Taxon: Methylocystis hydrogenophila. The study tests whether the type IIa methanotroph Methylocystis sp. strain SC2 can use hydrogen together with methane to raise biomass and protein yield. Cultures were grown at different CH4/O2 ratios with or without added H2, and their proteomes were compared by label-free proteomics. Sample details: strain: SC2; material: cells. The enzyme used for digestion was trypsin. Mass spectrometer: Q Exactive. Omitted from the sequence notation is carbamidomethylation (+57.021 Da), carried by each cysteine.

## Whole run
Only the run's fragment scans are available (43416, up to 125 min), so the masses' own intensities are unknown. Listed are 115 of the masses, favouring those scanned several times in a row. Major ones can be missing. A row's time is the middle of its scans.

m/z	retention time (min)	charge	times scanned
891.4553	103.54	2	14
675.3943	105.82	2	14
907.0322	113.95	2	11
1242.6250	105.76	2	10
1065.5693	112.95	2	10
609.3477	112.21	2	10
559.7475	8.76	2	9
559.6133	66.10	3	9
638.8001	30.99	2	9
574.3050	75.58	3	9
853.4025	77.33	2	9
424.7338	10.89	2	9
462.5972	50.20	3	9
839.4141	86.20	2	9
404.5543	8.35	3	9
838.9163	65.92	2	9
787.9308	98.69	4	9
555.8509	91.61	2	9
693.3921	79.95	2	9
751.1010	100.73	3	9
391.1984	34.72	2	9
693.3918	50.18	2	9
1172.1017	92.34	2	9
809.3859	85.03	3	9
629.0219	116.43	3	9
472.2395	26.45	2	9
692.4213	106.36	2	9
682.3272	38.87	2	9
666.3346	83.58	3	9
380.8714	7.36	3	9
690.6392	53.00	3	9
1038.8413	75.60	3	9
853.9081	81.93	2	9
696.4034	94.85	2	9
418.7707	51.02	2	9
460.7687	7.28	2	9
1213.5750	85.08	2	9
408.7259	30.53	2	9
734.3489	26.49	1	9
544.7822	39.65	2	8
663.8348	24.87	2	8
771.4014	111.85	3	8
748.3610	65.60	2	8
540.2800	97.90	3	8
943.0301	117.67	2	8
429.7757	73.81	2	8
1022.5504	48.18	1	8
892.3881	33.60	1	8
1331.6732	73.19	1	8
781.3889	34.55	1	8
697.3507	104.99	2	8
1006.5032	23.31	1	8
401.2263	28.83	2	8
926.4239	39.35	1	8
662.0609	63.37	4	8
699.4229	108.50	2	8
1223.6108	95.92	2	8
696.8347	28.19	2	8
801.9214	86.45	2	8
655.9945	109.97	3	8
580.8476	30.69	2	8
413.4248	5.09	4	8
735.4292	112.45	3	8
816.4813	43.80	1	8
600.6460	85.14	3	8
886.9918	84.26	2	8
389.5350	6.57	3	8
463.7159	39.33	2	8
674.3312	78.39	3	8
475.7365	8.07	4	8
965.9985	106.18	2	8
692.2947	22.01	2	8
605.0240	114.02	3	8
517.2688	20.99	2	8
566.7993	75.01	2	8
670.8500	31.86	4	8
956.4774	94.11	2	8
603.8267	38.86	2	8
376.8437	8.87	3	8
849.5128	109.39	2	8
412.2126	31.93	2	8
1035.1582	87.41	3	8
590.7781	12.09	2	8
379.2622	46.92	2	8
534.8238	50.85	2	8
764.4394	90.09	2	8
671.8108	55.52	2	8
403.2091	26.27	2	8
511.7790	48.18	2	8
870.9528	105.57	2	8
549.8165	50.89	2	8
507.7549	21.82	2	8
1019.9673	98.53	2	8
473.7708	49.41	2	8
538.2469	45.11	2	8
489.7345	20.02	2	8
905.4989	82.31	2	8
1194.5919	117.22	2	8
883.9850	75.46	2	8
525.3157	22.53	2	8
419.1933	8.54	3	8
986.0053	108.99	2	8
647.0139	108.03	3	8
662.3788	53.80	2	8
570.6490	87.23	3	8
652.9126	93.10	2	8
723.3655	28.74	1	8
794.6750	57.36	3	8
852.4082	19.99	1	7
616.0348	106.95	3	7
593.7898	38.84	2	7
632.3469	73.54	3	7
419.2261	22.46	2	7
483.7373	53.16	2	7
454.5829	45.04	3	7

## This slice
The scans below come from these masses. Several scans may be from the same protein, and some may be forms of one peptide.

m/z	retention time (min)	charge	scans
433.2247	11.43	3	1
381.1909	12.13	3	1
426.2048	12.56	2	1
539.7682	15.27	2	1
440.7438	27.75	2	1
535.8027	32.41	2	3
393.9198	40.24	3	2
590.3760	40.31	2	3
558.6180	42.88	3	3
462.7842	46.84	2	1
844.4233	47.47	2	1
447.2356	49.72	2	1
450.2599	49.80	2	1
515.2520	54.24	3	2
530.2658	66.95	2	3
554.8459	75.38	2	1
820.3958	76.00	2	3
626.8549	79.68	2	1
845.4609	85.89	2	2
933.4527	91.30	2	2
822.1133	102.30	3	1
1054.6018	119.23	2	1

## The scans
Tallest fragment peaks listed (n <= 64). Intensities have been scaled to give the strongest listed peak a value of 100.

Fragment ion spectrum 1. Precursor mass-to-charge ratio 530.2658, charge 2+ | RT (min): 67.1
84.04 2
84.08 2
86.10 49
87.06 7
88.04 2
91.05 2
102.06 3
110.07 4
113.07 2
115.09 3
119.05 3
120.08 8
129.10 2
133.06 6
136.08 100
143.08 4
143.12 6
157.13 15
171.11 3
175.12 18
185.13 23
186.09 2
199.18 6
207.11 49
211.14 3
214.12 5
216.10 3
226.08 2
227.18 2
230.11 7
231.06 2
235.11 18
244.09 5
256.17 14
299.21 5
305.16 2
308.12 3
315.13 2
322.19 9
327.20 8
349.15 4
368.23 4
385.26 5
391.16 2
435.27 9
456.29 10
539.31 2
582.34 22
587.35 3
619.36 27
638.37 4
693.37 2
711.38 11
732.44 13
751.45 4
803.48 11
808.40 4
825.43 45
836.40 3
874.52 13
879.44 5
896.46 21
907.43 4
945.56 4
Assignment: YANEFIFR
Posterior probability: 0.99
Fragment assignments:
175.12,y1
322.19,y2
435.27,y3
582.34,y4
711.38,y5
825.43,y6
896.46,y7
235.11,b2
349.15,b3
305.16,y2-NH3
693.37,y5-H2O
808.40,y6-NH3
879.44,y7-NH3
207.11,a2
186.09,int. AN
216.10,int. NE-CO
226.08,int. NE-H2O
244.09,int. NE
315.13,int. ANE
391.16,int. NEF
84.04,immonium E-H2O
86.10,immonium L/I
87.06,immonium N
102.06,immonium E
120.08,immonium F
136.08,immonium Y
Likely interfering peptide: LAAALYAPLR (2+), giving b2 185.13, b3 256.17, b4 327.20, y3 385.26, y4 456.29, y5 619.36, y6 732.44, y7 803.48, y8 874.52, y9 945.56

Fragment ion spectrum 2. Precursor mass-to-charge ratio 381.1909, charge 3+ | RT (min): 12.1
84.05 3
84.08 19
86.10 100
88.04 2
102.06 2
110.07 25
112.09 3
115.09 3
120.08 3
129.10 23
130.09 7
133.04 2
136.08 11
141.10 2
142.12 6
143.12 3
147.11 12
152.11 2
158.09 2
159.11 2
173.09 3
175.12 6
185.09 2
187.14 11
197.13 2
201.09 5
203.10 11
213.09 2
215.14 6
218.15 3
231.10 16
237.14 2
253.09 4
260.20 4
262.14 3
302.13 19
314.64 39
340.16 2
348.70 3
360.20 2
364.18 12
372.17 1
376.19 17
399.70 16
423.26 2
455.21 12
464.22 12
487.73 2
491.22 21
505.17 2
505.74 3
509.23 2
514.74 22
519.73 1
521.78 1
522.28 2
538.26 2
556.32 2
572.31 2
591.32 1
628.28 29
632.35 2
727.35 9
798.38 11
Assignment: unassigned

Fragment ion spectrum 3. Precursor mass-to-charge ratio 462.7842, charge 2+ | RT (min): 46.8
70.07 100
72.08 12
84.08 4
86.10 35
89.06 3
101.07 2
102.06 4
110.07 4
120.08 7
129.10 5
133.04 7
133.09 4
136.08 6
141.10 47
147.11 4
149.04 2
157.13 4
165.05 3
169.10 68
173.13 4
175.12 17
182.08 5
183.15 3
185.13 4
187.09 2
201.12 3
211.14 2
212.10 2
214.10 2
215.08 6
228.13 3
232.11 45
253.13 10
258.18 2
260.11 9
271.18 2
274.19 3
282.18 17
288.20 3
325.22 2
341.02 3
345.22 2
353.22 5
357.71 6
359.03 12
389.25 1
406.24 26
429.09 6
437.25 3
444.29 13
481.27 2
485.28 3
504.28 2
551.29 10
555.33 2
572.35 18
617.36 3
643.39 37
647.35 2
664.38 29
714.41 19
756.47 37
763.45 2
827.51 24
Assignment: PALAQGVLR
Posterior probability: 0.90
Fragment assignments:
175.12,y1
288.20,y2
444.29,y4
572.35,y5
643.39,y6
756.47,y7
827.51,y8
169.10,b2
282.18,b3
353.22,b4
481.27,b5
271.18,y2-NH3
555.33,y5-NH3
141.10,a2
325.22,a4
157.13,int. AL-CO
185.13,int. AL
70.07,immonium P
72.08,immonium V
86.10,immonium L/I
101.07,immonium Q
Likely interfering peptide: CVLNYVR (2+), giving b2 260.11, y2 274.19, y3 437.25, y4 551.29, y5 664.38, y6 763.45

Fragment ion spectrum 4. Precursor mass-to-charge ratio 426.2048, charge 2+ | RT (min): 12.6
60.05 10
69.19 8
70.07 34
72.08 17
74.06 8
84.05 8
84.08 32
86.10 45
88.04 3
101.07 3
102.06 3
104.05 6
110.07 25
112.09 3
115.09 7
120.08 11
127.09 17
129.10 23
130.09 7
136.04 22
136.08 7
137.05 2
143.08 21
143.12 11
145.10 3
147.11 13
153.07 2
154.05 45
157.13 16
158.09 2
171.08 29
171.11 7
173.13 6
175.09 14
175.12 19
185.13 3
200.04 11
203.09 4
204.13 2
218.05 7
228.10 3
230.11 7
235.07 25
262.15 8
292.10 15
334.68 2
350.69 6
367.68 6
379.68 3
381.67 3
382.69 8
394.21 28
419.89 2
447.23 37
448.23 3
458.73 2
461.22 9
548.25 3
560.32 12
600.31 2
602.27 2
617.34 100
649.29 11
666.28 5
Assignment: SM(+15.99)GLGQSR
Posterior probability: 0.99
Fragment assignments:
175.12,y1
262.15,y2
447.23,y4
560.32,y5
617.34,y6
382.69,y7++
235.07,b2
292.10,b3
158.09,y1-NH3
600.31,y6-NH3
350.69,y7-CH4SO++
171.08,b2-CH4SO
228.10,b3-CH4SO
60.05,a1
394.21,prec-CH4SO++
84.05,immonium Q-NH3
86.10,immonium L/I
101.07,immonium Q
104.05,immonium M
112.09,immonium R-NH3

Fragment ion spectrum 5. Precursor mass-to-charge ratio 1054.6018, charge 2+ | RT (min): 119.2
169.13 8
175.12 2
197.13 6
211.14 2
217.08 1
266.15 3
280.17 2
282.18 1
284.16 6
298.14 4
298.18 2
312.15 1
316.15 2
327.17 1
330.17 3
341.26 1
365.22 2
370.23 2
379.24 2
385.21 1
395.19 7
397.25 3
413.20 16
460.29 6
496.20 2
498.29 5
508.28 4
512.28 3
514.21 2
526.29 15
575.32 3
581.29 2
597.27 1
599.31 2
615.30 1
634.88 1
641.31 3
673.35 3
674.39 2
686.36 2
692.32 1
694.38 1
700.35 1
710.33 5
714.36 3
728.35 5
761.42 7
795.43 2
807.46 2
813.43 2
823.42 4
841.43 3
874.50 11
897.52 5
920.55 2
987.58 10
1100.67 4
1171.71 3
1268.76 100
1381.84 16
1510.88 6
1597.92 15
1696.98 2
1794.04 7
Assignment: NSLPVSELPALILSVDATLR
Posterior probability: 0.99
Fragment assignments:
175.12,y1
460.29,y4
575.32,y5
674.39,y6
761.42,y7
874.50,y8
987.58,y9
1100.67,y10
1171.71,y11
1268.76,y12
634.88,y12++
1381.84,y13
1510.88,y14
1597.92,y15
1696.98,y16
1794.04,y17
897.52,y17++
298.14,b3-NH3
395.19,b4-NH3
581.29,b6-NH3
710.33,b7-NH3
823.42,b8-NH3
169.13,int. PV-CO
197.13,int. PV
211.14,int. LP
217.08,int. SE
266.15,int. PVS-H2O
280.17,int. SLP-H2O
282.18,int. LPA
284.16,int. PVS
298.18,int. SLP
312.15,int. SEL-H2O
316.15,int. VSE
330.17,int. SEL
397.25,int. SLPV
413.20,int. PVSE
526.29,int. PVSEL

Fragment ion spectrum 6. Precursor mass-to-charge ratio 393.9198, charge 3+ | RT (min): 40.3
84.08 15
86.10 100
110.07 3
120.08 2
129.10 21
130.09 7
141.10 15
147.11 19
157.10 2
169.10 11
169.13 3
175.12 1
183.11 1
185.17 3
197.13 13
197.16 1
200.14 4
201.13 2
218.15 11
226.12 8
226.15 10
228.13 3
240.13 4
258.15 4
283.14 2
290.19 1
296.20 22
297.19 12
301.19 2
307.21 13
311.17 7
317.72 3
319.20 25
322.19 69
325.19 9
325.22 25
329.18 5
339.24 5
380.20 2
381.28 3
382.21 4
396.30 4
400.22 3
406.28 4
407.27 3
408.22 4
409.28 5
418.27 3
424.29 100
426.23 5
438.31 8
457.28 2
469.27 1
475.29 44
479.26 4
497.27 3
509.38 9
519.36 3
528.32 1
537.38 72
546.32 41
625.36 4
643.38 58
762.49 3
Assignment: KPVVIPAGVTAK
Posterior probability: 0.99
Fragment assignments:
147.11,y1
218.15,y2
319.20,y3
418.27,y4
475.29,y5
546.32,y6
643.38,y7
322.19,y7++
226.15,b2
325.22,b3
424.29,b4
537.38,b5
317.72,b6++
762.49,b8
129.10,y1-H2O
130.09,y1-NH3
200.14,y2-H2O
201.13,y2-NH3
301.19,y3-H2O
457.28,y5-H2O
528.32,y6-H2O
625.36,y7-H2O
307.21,b3-H2O
406.28,b4-H2O
407.27,b4-NH3
519.36,b5-H2O
396.30,a4
509.38,a5
141.10,int. PA-CO
157.10,int. GV
169.10,int. PA
169.13,int. PV-CO
197.13,int. PV
226.12,int. PAG
228.13,int. AGV
240.13,int. GVT-H2O
258.15,int. GVT
296.20,int. PVV
325.19,int. PAGV
329.18,int. AGVT
426.23,int. PAGVT
497.27,int. PAGVTA
84.08,immonium K-NH3
86.10,immonium L/I

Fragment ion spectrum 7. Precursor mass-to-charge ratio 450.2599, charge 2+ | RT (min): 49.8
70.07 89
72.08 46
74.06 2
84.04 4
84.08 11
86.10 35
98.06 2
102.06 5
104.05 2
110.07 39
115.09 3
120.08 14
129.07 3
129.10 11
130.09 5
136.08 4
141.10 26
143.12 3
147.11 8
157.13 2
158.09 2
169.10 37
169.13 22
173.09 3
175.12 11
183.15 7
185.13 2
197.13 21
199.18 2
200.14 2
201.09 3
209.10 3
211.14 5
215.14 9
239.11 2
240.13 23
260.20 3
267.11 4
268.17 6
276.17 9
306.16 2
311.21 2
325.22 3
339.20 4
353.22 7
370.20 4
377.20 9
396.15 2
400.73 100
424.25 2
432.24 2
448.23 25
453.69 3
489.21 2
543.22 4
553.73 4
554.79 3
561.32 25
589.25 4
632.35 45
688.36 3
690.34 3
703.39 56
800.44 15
Assignment: VPAALAAMR
Posterior probability: 0.99
Fragment assignments:
175.12,y1
306.16,y2
377.20,y3
448.23,y4
561.32,y5
632.35,y6
703.39,y7
800.44,y8
400.73,y8++
197.13,b2
268.17,b3
339.20,b4
158.09,y1-NH3
169.13,a2
311.21,a4
141.10,int. PA-CO
157.13,int. AL-CO
169.10,int. PA
185.13,int. AL
240.13,int. PAA
353.22,int. PAAL
424.25,int. PAALA
70.07,immonium P
72.08,immonium V
86.10,immonium L/I
104.05,immonium M

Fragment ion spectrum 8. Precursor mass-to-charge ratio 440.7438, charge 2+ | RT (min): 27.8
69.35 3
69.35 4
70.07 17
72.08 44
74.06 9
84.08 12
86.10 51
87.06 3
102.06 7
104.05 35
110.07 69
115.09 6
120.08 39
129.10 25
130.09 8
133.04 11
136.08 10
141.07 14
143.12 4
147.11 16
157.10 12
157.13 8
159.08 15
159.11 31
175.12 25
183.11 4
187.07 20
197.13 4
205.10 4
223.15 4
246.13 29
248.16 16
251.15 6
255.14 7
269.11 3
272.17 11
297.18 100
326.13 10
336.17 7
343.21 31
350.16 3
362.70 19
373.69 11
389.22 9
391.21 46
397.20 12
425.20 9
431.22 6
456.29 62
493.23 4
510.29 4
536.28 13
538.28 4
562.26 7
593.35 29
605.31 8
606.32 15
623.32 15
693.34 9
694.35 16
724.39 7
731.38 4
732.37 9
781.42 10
Assignment: VGMHLAPR
Posterior probability: 0.99
Fragment assignments:
175.12,y1
272.17,y2
343.21,y3
456.29,y4
593.35,y5
297.18,y5++
724.39,y6
362.70,y6++
781.42,y7
391.21,y7++
157.10,b2
425.20,b4
538.28,b5
255.14,y2-NH3
129.10,a2
397.20,a4
510.29,a5
223.15,int. HL-CO
251.15,int. HL
269.11,int. MH
326.13,int. GMH
70.07,immonium P
72.08,immonium V
86.10,immonium L/I
104.05,immonium M
110.07,immonium H

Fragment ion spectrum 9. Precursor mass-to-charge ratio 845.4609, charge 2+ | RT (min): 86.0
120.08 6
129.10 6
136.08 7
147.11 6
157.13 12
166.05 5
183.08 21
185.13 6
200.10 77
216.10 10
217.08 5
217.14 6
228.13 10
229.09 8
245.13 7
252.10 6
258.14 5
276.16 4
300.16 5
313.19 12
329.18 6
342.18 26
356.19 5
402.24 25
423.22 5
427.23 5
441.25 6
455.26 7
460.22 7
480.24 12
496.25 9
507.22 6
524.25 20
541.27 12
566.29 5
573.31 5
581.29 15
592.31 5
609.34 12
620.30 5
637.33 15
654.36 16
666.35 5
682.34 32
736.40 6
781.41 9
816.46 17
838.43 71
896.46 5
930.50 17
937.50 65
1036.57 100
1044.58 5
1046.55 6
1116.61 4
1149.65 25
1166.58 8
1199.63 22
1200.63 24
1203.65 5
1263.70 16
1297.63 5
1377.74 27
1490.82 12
Assignment: AQINNIVVGVTTGFEK
Posterior probability: 0.99
Fragment assignments:
147.11,y1
276.16,y2
423.22,y3
480.24,y4
581.29,y5
682.34,y6
781.41,y7
838.43,y8
937.50,y9
1036.57,y10
1149.65,y11
1263.70,y12
1377.74,y13
1490.82,y14
200.10,b2
313.19,b3
427.23,b4
541.27,b5
654.36,b6
129.10,y1-H2O
258.14,y2-H2O
183.08,b2-NH3
524.25,b5-NH3
637.33,b6-NH3
736.40,b7-NH3
228.13,int. IN
229.09,int. NN
342.18,int. INN
356.19,int. QIN
441.25,int. NNIV
455.26,int. INNI
120.08,immonium F

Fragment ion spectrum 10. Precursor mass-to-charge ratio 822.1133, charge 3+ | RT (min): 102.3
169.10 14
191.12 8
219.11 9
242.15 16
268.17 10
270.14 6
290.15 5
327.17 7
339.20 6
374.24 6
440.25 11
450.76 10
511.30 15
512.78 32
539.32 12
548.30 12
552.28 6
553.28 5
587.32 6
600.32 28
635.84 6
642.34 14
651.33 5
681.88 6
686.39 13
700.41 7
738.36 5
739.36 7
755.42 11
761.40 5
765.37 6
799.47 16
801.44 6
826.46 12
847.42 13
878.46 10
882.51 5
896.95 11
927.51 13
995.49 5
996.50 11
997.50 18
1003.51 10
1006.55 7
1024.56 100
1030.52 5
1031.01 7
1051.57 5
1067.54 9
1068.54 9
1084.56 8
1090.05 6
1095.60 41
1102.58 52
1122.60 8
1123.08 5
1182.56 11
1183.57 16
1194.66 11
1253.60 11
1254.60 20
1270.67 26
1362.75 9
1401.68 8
Assignment: no confident match

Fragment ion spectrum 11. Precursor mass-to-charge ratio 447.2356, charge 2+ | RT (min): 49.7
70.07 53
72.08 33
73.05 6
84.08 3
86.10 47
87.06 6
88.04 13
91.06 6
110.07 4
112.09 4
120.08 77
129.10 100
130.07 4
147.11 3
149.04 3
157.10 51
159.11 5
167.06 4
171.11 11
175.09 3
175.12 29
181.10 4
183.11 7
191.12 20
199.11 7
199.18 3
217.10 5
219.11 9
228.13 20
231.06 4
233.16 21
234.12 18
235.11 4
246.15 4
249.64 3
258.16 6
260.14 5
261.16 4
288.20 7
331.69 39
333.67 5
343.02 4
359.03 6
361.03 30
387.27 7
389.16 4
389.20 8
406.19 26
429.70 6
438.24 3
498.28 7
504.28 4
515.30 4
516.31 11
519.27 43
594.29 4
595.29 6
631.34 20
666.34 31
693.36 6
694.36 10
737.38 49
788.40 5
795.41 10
Assignment: GVAFICAR
Posterior probability: 0.99
Fragment assignments:
175.12,y1
246.15,y2
406.19,y3
519.27,y4
260.14,y4++
666.34,y5
333.67,y5++
737.38,y6
157.10,b2
228.13,b3
389.16,y3-NH3
129.10,a2
438.24,prec-H2O++
171.11,int. VA
191.12,int. AF-CO
219.11,int. AF
233.16,int. FI-CO
261.16,int. FI
72.08,immonium V
86.10,immonium L/I
112.09,immonium R-NH3
120.08,immonium F

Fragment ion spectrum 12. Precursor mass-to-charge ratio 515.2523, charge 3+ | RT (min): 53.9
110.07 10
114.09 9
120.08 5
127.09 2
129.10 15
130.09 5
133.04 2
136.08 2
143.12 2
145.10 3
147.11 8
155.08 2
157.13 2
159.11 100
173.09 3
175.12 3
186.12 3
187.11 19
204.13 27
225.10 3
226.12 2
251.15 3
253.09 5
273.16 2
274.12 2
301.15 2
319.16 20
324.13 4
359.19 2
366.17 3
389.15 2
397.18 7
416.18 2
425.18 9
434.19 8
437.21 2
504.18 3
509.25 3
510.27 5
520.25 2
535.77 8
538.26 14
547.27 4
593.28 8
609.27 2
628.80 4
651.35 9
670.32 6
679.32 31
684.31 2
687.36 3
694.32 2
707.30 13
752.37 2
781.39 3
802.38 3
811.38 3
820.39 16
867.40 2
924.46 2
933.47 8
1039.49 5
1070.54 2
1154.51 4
Assignment: SVTADHLICLDDGK
Posterior probability: 0.99
Fragment assignments:
147.11,y1
204.13,y2
319.16,y3
434.19,y4
547.27,y5
707.30,y6
820.39,y7
933.47,y8
535.77,y9++
593.28,y10++
628.80,y11++
679.32,y12++
187.11,b2
359.19,b4
129.10,y1-H2O
130.09,y1-NH3
186.12,y2-H2O
301.15,y3-H2O
416.18,y4-H2O
802.38,y7-H2O
670.32,y12-H2O++
159.11,a2
509.25,prec-H2O+++
145.10,int. TA-CO
155.08,int. TA-H2O
173.09,int. TA
225.10,int. DH-CO
251.15,int. HL
253.09,int. DH
274.12,int. IC
324.13,int. ADH
366.17,int. DHL
389.15,int. CLD
425.18,int. TADH
437.21,int. ADHL
504.18,int. CLDD
110.07,immonium H
133.04,immonium C(cam)

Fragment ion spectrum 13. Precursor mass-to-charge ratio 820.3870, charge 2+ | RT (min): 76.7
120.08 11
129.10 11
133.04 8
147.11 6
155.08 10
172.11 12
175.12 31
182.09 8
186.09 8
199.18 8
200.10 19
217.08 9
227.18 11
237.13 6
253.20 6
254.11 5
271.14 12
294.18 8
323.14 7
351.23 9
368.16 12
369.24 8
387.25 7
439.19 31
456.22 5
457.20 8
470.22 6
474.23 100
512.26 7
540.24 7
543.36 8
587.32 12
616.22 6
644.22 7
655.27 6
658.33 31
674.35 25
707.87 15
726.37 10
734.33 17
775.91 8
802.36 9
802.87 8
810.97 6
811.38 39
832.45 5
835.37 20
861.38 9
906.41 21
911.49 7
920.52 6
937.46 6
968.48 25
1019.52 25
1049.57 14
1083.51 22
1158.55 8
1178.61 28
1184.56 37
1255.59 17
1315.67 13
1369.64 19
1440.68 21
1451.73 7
Assignment: QAANATDFFSIPSDR
Posterior probability: 0.99
Fragment assignments:
175.12,y1
474.23,y4
587.32,y5
674.35,y6
968.48,y8
1083.51,y9
1184.56,y10
1255.59,y11
1369.64,y12
1440.68,y13
200.10,b2
271.14,b3
456.22,b5
457.20,y4-NH3
182.09,b2-H2O
254.11,b3-NH3
368.16,b4-NH3
439.19,b5-NH3
540.24,b6-NH3
655.27,b7-NH3
172.11,a2
811.38,prec-H2O++
186.09,int. AN
217.08,int. TD
120.08,immonium F

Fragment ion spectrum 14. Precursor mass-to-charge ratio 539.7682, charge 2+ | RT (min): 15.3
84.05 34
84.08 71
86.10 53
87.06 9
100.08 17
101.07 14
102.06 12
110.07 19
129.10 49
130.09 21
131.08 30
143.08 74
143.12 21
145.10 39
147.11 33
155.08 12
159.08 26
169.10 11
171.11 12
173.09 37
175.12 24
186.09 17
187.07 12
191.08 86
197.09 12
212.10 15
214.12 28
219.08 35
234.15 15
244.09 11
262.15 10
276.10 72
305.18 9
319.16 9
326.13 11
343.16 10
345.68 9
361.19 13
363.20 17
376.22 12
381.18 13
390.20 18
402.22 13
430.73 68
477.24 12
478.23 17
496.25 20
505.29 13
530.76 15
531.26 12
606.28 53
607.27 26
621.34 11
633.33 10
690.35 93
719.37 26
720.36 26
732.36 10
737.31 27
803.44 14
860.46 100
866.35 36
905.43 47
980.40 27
Assignment: SMGLGQSRDK
Posterior probability: 0.99
Fragment assignments:
147.11,y1
633.33,y5
690.35,y6
345.68,y6++
803.44,y7
402.22,y7++
860.46,y8
430.73,y8++
496.25,y9++
219.08,b2
276.10,b3
129.10,y1-H2O
130.09,y1-NH3
191.08,a2
530.76,prec-H2O++
531.26,prec-NH3++
84.05,immonium Q-NH3
84.08,immonium K-NH3
86.10,immonium L/I
101.07,immonium Q

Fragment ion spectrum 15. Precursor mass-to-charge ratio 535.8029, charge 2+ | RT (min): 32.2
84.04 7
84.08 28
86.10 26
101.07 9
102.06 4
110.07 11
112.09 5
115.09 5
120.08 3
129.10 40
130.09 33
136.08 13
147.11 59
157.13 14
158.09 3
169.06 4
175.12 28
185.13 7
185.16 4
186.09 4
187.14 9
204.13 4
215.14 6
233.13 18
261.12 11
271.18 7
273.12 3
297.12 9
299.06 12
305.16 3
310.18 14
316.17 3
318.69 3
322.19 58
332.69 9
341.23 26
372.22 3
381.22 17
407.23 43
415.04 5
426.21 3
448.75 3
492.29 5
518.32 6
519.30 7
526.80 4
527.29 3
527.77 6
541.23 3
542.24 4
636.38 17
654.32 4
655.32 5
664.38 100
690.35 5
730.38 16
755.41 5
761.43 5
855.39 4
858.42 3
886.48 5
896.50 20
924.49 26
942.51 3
Assignment: ALRPPEPYK
Posterior probability: 0.99
Fragment assignments:
147.11,y1
310.18,y2
407.23,y3
730.38,y6
886.48,y7
185.13,b2
341.23,b3
664.38,b6
332.69,b6++
761.43,b7
381.22,b7++
924.49,b8
129.10,y1-H2O
130.09,y1-NH3
157.13,a2
636.38,a6
896.50,a8
526.80,prec-H2O++
527.29,prec-NH3++
233.13,int. PY-CO
261.12,int. PY
84.04,immonium E-H2O
84.08,immonium K-NH3
86.10,immonium L/I
102.06,immonium E
112.09,immonium R-NH3
136.08,immonium Y

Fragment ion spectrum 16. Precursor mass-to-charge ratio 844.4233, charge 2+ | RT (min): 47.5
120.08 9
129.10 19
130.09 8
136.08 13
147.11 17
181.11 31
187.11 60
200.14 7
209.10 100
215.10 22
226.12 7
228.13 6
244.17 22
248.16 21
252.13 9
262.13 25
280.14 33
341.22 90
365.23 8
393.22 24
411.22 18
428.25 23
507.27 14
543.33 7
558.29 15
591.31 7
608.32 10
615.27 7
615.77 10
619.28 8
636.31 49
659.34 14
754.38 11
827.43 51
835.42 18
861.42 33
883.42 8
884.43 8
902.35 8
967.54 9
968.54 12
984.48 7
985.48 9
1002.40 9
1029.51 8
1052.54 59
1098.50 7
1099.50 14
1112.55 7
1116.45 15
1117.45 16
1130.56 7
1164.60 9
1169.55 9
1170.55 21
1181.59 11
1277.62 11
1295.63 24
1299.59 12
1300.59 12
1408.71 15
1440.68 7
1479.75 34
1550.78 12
Assignment: HAALNEPQPATFYTK
Posterior probability: 0.99
Fragment assignments:
147.11,y1
248.16,y2
411.22,y3
558.29,y4
659.34,y5
827.43,y7
1052.54,y9
1181.59,y10
1295.63,y11
1408.71,y12
1479.75,y13
1550.78,y14
209.10,b2
280.14,b3
393.22,b4
507.27,b5
636.31,b6
861.42,b8
1029.51,b10
1130.56,b11
1277.62,b12
1440.68,b13
129.10,y1-H2O
130.09,y1-NH3
262.13,b3-H2O
619.28,b6-NH3
1112.55,b11-H2O
181.11,a2
365.23,a4
608.32,a6
835.42,prec-H2O++
200.14,int. LN-CO
226.12,int. PQ
228.13,int. LN
120.08,immonium F
136.08,immonium Y

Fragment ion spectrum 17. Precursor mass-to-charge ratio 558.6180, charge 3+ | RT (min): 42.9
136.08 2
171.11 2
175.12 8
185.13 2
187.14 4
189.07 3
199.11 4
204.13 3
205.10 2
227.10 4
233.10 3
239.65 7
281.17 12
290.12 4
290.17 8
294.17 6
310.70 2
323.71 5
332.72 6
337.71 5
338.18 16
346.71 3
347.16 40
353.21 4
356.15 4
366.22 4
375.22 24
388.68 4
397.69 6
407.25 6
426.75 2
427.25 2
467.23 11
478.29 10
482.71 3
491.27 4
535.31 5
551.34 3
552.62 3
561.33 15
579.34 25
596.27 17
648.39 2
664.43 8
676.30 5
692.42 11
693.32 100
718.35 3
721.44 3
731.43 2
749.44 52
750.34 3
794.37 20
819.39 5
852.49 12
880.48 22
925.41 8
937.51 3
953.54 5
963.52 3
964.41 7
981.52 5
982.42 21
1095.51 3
Assignment: RHLATLGMTPEEYR
Posterior probability: 0.99
Fragment assignments:
175.12,y1
338.18,y2
467.23,y3
596.27,y4
693.32,y5
347.16,y5++
794.37,y6
397.69,y6++
925.41,y7
982.42,y8
1095.51,y9
294.17,b2
407.25,b3
204.13,b3++
478.29,b4
239.65,b4++
579.34,b5
290.17,b5++
692.42,b6
346.71,b6++
749.44,b7
375.22,b7++
880.48,b8
981.52,b9
491.27,b9++
676.30,y5-NH3
388.68,y6-H2O++
482.71,y8-H2O++
561.33,b5-H2O
281.17,b5-H2O++
337.71,b6-H2O++
731.43,b7-H2O
366.22,b7-H2O++
963.52,b9-H2O
551.34,a5
664.43,a6
721.44,a7
852.49,a8
953.54,a9
552.62,prec-H2O+++
171.11,int. LG
185.13,int. LA
189.07,int. GM
199.11,int. TP
205.10,int. MT-CO
227.10,int. PE
233.10,int. MT
290.12,int. GMT
356.15,int. PEE
136.08,immonium Y

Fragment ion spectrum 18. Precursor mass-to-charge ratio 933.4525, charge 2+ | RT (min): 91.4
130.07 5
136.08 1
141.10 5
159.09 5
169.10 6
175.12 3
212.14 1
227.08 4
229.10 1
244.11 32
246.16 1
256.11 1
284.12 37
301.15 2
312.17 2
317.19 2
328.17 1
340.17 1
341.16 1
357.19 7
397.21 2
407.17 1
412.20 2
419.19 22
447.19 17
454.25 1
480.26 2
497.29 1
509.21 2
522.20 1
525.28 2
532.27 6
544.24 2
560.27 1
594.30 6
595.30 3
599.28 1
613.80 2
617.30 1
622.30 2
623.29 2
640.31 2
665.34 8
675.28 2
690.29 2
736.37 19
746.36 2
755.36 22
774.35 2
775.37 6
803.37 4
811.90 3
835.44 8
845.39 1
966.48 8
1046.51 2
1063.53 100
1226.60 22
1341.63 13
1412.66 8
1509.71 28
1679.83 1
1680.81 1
Assignment: WGLPADYPMVAANYAAR
Posterior probability: 0.99
Fragment assignments:
175.12,y1
246.16,y2
317.19,y3
480.26,y4
594.30,y5
665.34,y6
736.37,y7
835.44,y8
966.48,y9
1063.53,y10
532.27,y10++
1226.60,y11
613.80,y11++
1341.63,y12
1412.66,y13
1509.71,y14
755.36,y14++
811.90,y15++
1679.83,y16
244.11,b2
357.19,b3
454.25,b4
525.28,b5
640.31,b6
803.37,b7
1046.51,y10-NH3
746.36,y14-H2O++
622.30,b6-H2O
497.29,a5
775.37,a7
141.10,int. PA-CO
169.10,int. PA
229.10,int. PM
284.12,int. PAD
328.17,int. PMV
397.21,int. LPAD
447.19,int. PADY
544.24,int. PADYP
675.28,int. PADYPM
136.08,immonium Y
159.09,immonium W

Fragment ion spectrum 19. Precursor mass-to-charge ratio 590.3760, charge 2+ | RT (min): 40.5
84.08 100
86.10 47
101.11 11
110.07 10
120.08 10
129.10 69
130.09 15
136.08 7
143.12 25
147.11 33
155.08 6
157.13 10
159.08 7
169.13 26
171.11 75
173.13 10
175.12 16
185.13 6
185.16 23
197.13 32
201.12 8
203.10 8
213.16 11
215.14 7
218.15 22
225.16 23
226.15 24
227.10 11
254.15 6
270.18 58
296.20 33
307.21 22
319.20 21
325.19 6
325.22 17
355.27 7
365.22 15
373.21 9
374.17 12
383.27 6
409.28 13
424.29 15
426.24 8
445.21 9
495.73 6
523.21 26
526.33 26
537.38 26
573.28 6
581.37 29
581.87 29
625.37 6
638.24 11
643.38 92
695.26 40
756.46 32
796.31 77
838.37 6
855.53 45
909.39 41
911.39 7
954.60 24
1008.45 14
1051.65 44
The same neutral mass as scan 6, in a different charge state and at about the same time. Recurring here: scan 6's b2, b3, b4, b5, y1, y2, y3 and y7.
Assignment: KPVVIPAGVTAK
Posterior probability: 0.99
Fragment assignments:
147.11,y1
218.15,y2
319.20,y3
643.38,y7
756.46,y8
855.53,y9
954.60,y10
1051.65,y11
526.33,y11++
226.15,b2
325.22,b3
424.29,b4
537.38,b5
129.10,y1-H2O
130.09,y1-NH3
201.12,y2-NH3
625.37,y7-H2O
307.21,b3-H2O
101.11,a1
581.37,prec-H2O++
581.87,prec-NH3++
296.20,int. PVV
325.19,int. PAGV
409.28,int. PVVI
426.24,int. PAGVT
84.08,immonium K-NH3
86.10,immonium L/I

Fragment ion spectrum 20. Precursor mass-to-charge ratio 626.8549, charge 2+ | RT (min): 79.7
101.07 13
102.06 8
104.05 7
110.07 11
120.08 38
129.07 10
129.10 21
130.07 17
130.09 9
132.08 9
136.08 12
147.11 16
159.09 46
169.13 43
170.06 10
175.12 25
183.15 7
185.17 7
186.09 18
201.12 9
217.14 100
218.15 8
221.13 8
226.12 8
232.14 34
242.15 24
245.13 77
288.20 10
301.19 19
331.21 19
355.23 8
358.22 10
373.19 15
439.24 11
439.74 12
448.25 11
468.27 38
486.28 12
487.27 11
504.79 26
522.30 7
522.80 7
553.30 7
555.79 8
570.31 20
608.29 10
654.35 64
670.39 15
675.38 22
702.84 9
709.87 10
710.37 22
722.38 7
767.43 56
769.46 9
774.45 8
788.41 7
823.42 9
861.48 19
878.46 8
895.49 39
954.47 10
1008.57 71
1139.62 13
Assignment: IMLQLWHVGR
Posterior probability: 0.99
Fragment assignments:
175.12,y1
232.14,y2
331.21,y3
468.27,y4
654.35,y5
767.43,y6
895.49,y7
448.25,y7++
1008.57,y8
504.79,y8++
1139.62,y9
570.31,y9++
245.13,b2
358.22,b3
486.28,b4
878.46,y7-NH3
439.74,y7-NH3++
217.14,a2
242.15,int. LQ
355.23,int. LQL
373.19,int. MLQ
101.07,immonium Q
104.05,immonium M
110.07,immonium H
159.09,immonium W

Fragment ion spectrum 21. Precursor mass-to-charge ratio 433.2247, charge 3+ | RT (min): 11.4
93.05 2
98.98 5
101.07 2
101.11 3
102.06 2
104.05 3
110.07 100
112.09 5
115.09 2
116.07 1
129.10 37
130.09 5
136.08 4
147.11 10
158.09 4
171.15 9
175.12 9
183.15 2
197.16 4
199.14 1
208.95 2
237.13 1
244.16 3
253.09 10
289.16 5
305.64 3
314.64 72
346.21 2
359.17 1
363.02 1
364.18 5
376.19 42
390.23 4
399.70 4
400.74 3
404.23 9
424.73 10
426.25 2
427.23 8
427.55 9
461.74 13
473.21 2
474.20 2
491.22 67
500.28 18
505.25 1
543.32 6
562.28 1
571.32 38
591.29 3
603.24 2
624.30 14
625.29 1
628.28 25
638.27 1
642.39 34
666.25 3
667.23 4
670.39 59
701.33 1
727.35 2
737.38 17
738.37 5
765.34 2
Assignment: no reliable match

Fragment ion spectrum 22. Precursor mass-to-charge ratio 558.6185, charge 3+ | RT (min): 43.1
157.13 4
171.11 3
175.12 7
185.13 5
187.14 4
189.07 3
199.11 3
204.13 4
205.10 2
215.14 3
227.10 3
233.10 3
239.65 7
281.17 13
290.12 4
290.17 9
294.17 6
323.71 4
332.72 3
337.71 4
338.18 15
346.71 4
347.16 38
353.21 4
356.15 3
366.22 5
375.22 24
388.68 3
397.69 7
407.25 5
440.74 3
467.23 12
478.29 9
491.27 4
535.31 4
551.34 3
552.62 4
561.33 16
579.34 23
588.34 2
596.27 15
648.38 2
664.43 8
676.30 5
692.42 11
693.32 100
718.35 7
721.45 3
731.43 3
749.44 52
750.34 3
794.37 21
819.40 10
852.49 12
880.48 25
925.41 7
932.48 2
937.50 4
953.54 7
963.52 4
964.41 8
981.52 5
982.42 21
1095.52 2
The same precursor as scan 17 and at about the same time. The peaks in common include scan 17's y3, y4, y5, y5++, y6, y6++, y7 and y8.
Assignment: RHLATLGMTPEEYR
Posterior probability: 0.99
Fragment assignments:
175.12,y1
338.18,y2
467.23,y3
596.27,y4
693.32,y5
347.16,y5++
794.37,y6
397.69,y6++
925.41,y7
982.42,y8
294.17,b2
407.25,b3
204.13,b3++
478.29,b4
239.65,b4++
579.34,b5
290.17,b5++
692.42,b6
346.71,b6++
749.44,b7
375.22,b7++
880.48,b8
440.74,b8++
491.27,b9++
676.30,y5-NH3
388.68,y6-H2O++
561.33,b5-H2O
281.17,b5-H2O++
337.71,b6-H2O++
731.43,b7-H2O
366.22,b7-H2O++
963.52,b9-H2O
551.34,a5
664.43,a6
721.45,a7
852.49,a8
552.62,prec-H2O+++
157.13,int. LA-CO
171.11,int. LG
185.13,int. LA
187.14,int. TL-CO
189.07,int. GM
199.11,int. TP
205.10,int. MT-CO
215.14,int. TL
227.10,int. PE
233.10,int. MT
290.12,int. GMT
356.15,int. PEE

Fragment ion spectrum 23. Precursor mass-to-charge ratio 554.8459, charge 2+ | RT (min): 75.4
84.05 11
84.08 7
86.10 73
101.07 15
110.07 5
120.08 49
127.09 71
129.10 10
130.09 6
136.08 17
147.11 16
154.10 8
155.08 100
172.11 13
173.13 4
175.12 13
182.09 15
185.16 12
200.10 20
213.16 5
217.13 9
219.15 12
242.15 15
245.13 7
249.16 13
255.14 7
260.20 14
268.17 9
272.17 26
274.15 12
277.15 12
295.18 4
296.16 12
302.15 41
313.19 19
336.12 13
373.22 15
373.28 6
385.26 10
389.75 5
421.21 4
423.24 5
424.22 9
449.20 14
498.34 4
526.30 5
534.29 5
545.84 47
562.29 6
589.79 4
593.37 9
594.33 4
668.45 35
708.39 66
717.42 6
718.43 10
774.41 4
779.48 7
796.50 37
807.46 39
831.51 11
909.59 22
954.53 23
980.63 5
Assignment: QAIQLGLIPR
Posterior probability: 0.75
Alternative assignments: QAIQLGLLPR (0.20)
The I/L forms fit the peaks equally well.
Fragment assignments, taking the likeliest candidate:
175.12,y1
272.17,y2
385.26,y3
498.34,y4
668.45,y6
796.50,y7
909.59,y8
980.63,y9
200.10,b2
313.19,b3
255.14,y2-NH3
779.48,y7-NH3
182.09,b2-H2O
295.18,b3-H2O
296.16,b3-NH3
423.24,b4-H2O
424.22,b4-NH3
594.33,b6-NH3
101.07,a1
172.11,a2
545.84,prec-H2O++
84.05,immonium Q-NH3
86.10,immonium L/I
Likely interfering peptide: GPFVDGYLLK (2+), giving y1 147.11, b2 155.08, y2 260.20, b3 302.15, y3 373.28, y5 593.37, y6 708.39, y7 807.46, y8 954.53

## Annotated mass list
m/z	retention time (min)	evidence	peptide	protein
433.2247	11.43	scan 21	unlabelled	-
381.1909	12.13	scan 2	unlabelled	-
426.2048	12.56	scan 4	SM(+15.99)GLGQSR	MucR family transcriptional regulator (A0A3G8MA11)
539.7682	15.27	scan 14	SMGLGQSRDK	MucR family transcriptional regulator (A0A3G8MA11)
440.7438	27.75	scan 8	VGMHLAPR	Alkene reductase (A0ABX6EJG4)
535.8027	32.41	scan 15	ALRPPEPYK	rplF
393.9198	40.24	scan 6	KPVVIPAGVTAK	rplF
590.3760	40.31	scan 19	KPVVIPAGVTAK	rplF
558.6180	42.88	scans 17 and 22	RHLATLGMTPEEYR	MucR family transcriptional regulator (A0A3G8MA11)
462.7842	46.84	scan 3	PALAQGVLR	-
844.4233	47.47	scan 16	HAALNEPQPATFYTK	Alkene reductase (A0ABX6EJG4)
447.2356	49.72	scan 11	GVAFICAR	Alkene reductase (A0ABX6EJG4)
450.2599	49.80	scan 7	VPAALAAMR	kup
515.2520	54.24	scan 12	SVTADHLICLDDGK	MucR family transcriptional regulator (A0A3G8MA11)
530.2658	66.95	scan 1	YANEFIFR	rplF
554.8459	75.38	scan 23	QAIQLGLIPR (I or L uncertain)	kup
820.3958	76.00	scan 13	QAANATDFFSIPSDR	kup
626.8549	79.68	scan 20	IMLQLWHVGR	Alkene reductase (A0ABX6EJG4)
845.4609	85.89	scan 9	AQINNIVVGVTTGFEK	rplF
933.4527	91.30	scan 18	WGLPADYPMVAANYAAR	MucR family transcriptional regulator (A0A3G8MA11)
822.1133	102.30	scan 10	unlabelled	-
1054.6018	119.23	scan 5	NSLPVSELPALILSVDATLR	MucR family transcriptional regulator (A0A3G8MA11)

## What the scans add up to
- Scans 1, 6, 9, 15 and 19: 4 peptides of Large ribosomal subunit protein uL6 (rplF, A0ABX6EKT1, Methylocystis rosea). These scans cover residues 7-18, 70-85, 150-158 and 164-171 of its 177 residues.
- Scans 4, 5, 12, 14, 17, 18 and 22: 6 peptides of MucR family transcriptional regulator (EHO51_17345, A0A3G8MA11, Methylocystis rosea). These scans cover residues 25-44, 70-83, 90-103, 106-122 and 129-138 of its 152 residues.
- Scans 7, 13 and 23: 3 peptides of Probable potassium transport system protein Kup (kup, A0ABX6EJC7, Methylocystis rosea). These scans cover residues 336-345, 570-578 and 620-634 of its 644 residues.
- Scans 8, 11, 16 and 20: 4 peptides of Alkene reductase (F7D13_08150, A0ABX6EJG4, Methylocystis rosea). These scans cover residues 95-104, 222-229, 255-262 and 324-338 of its 362 residues.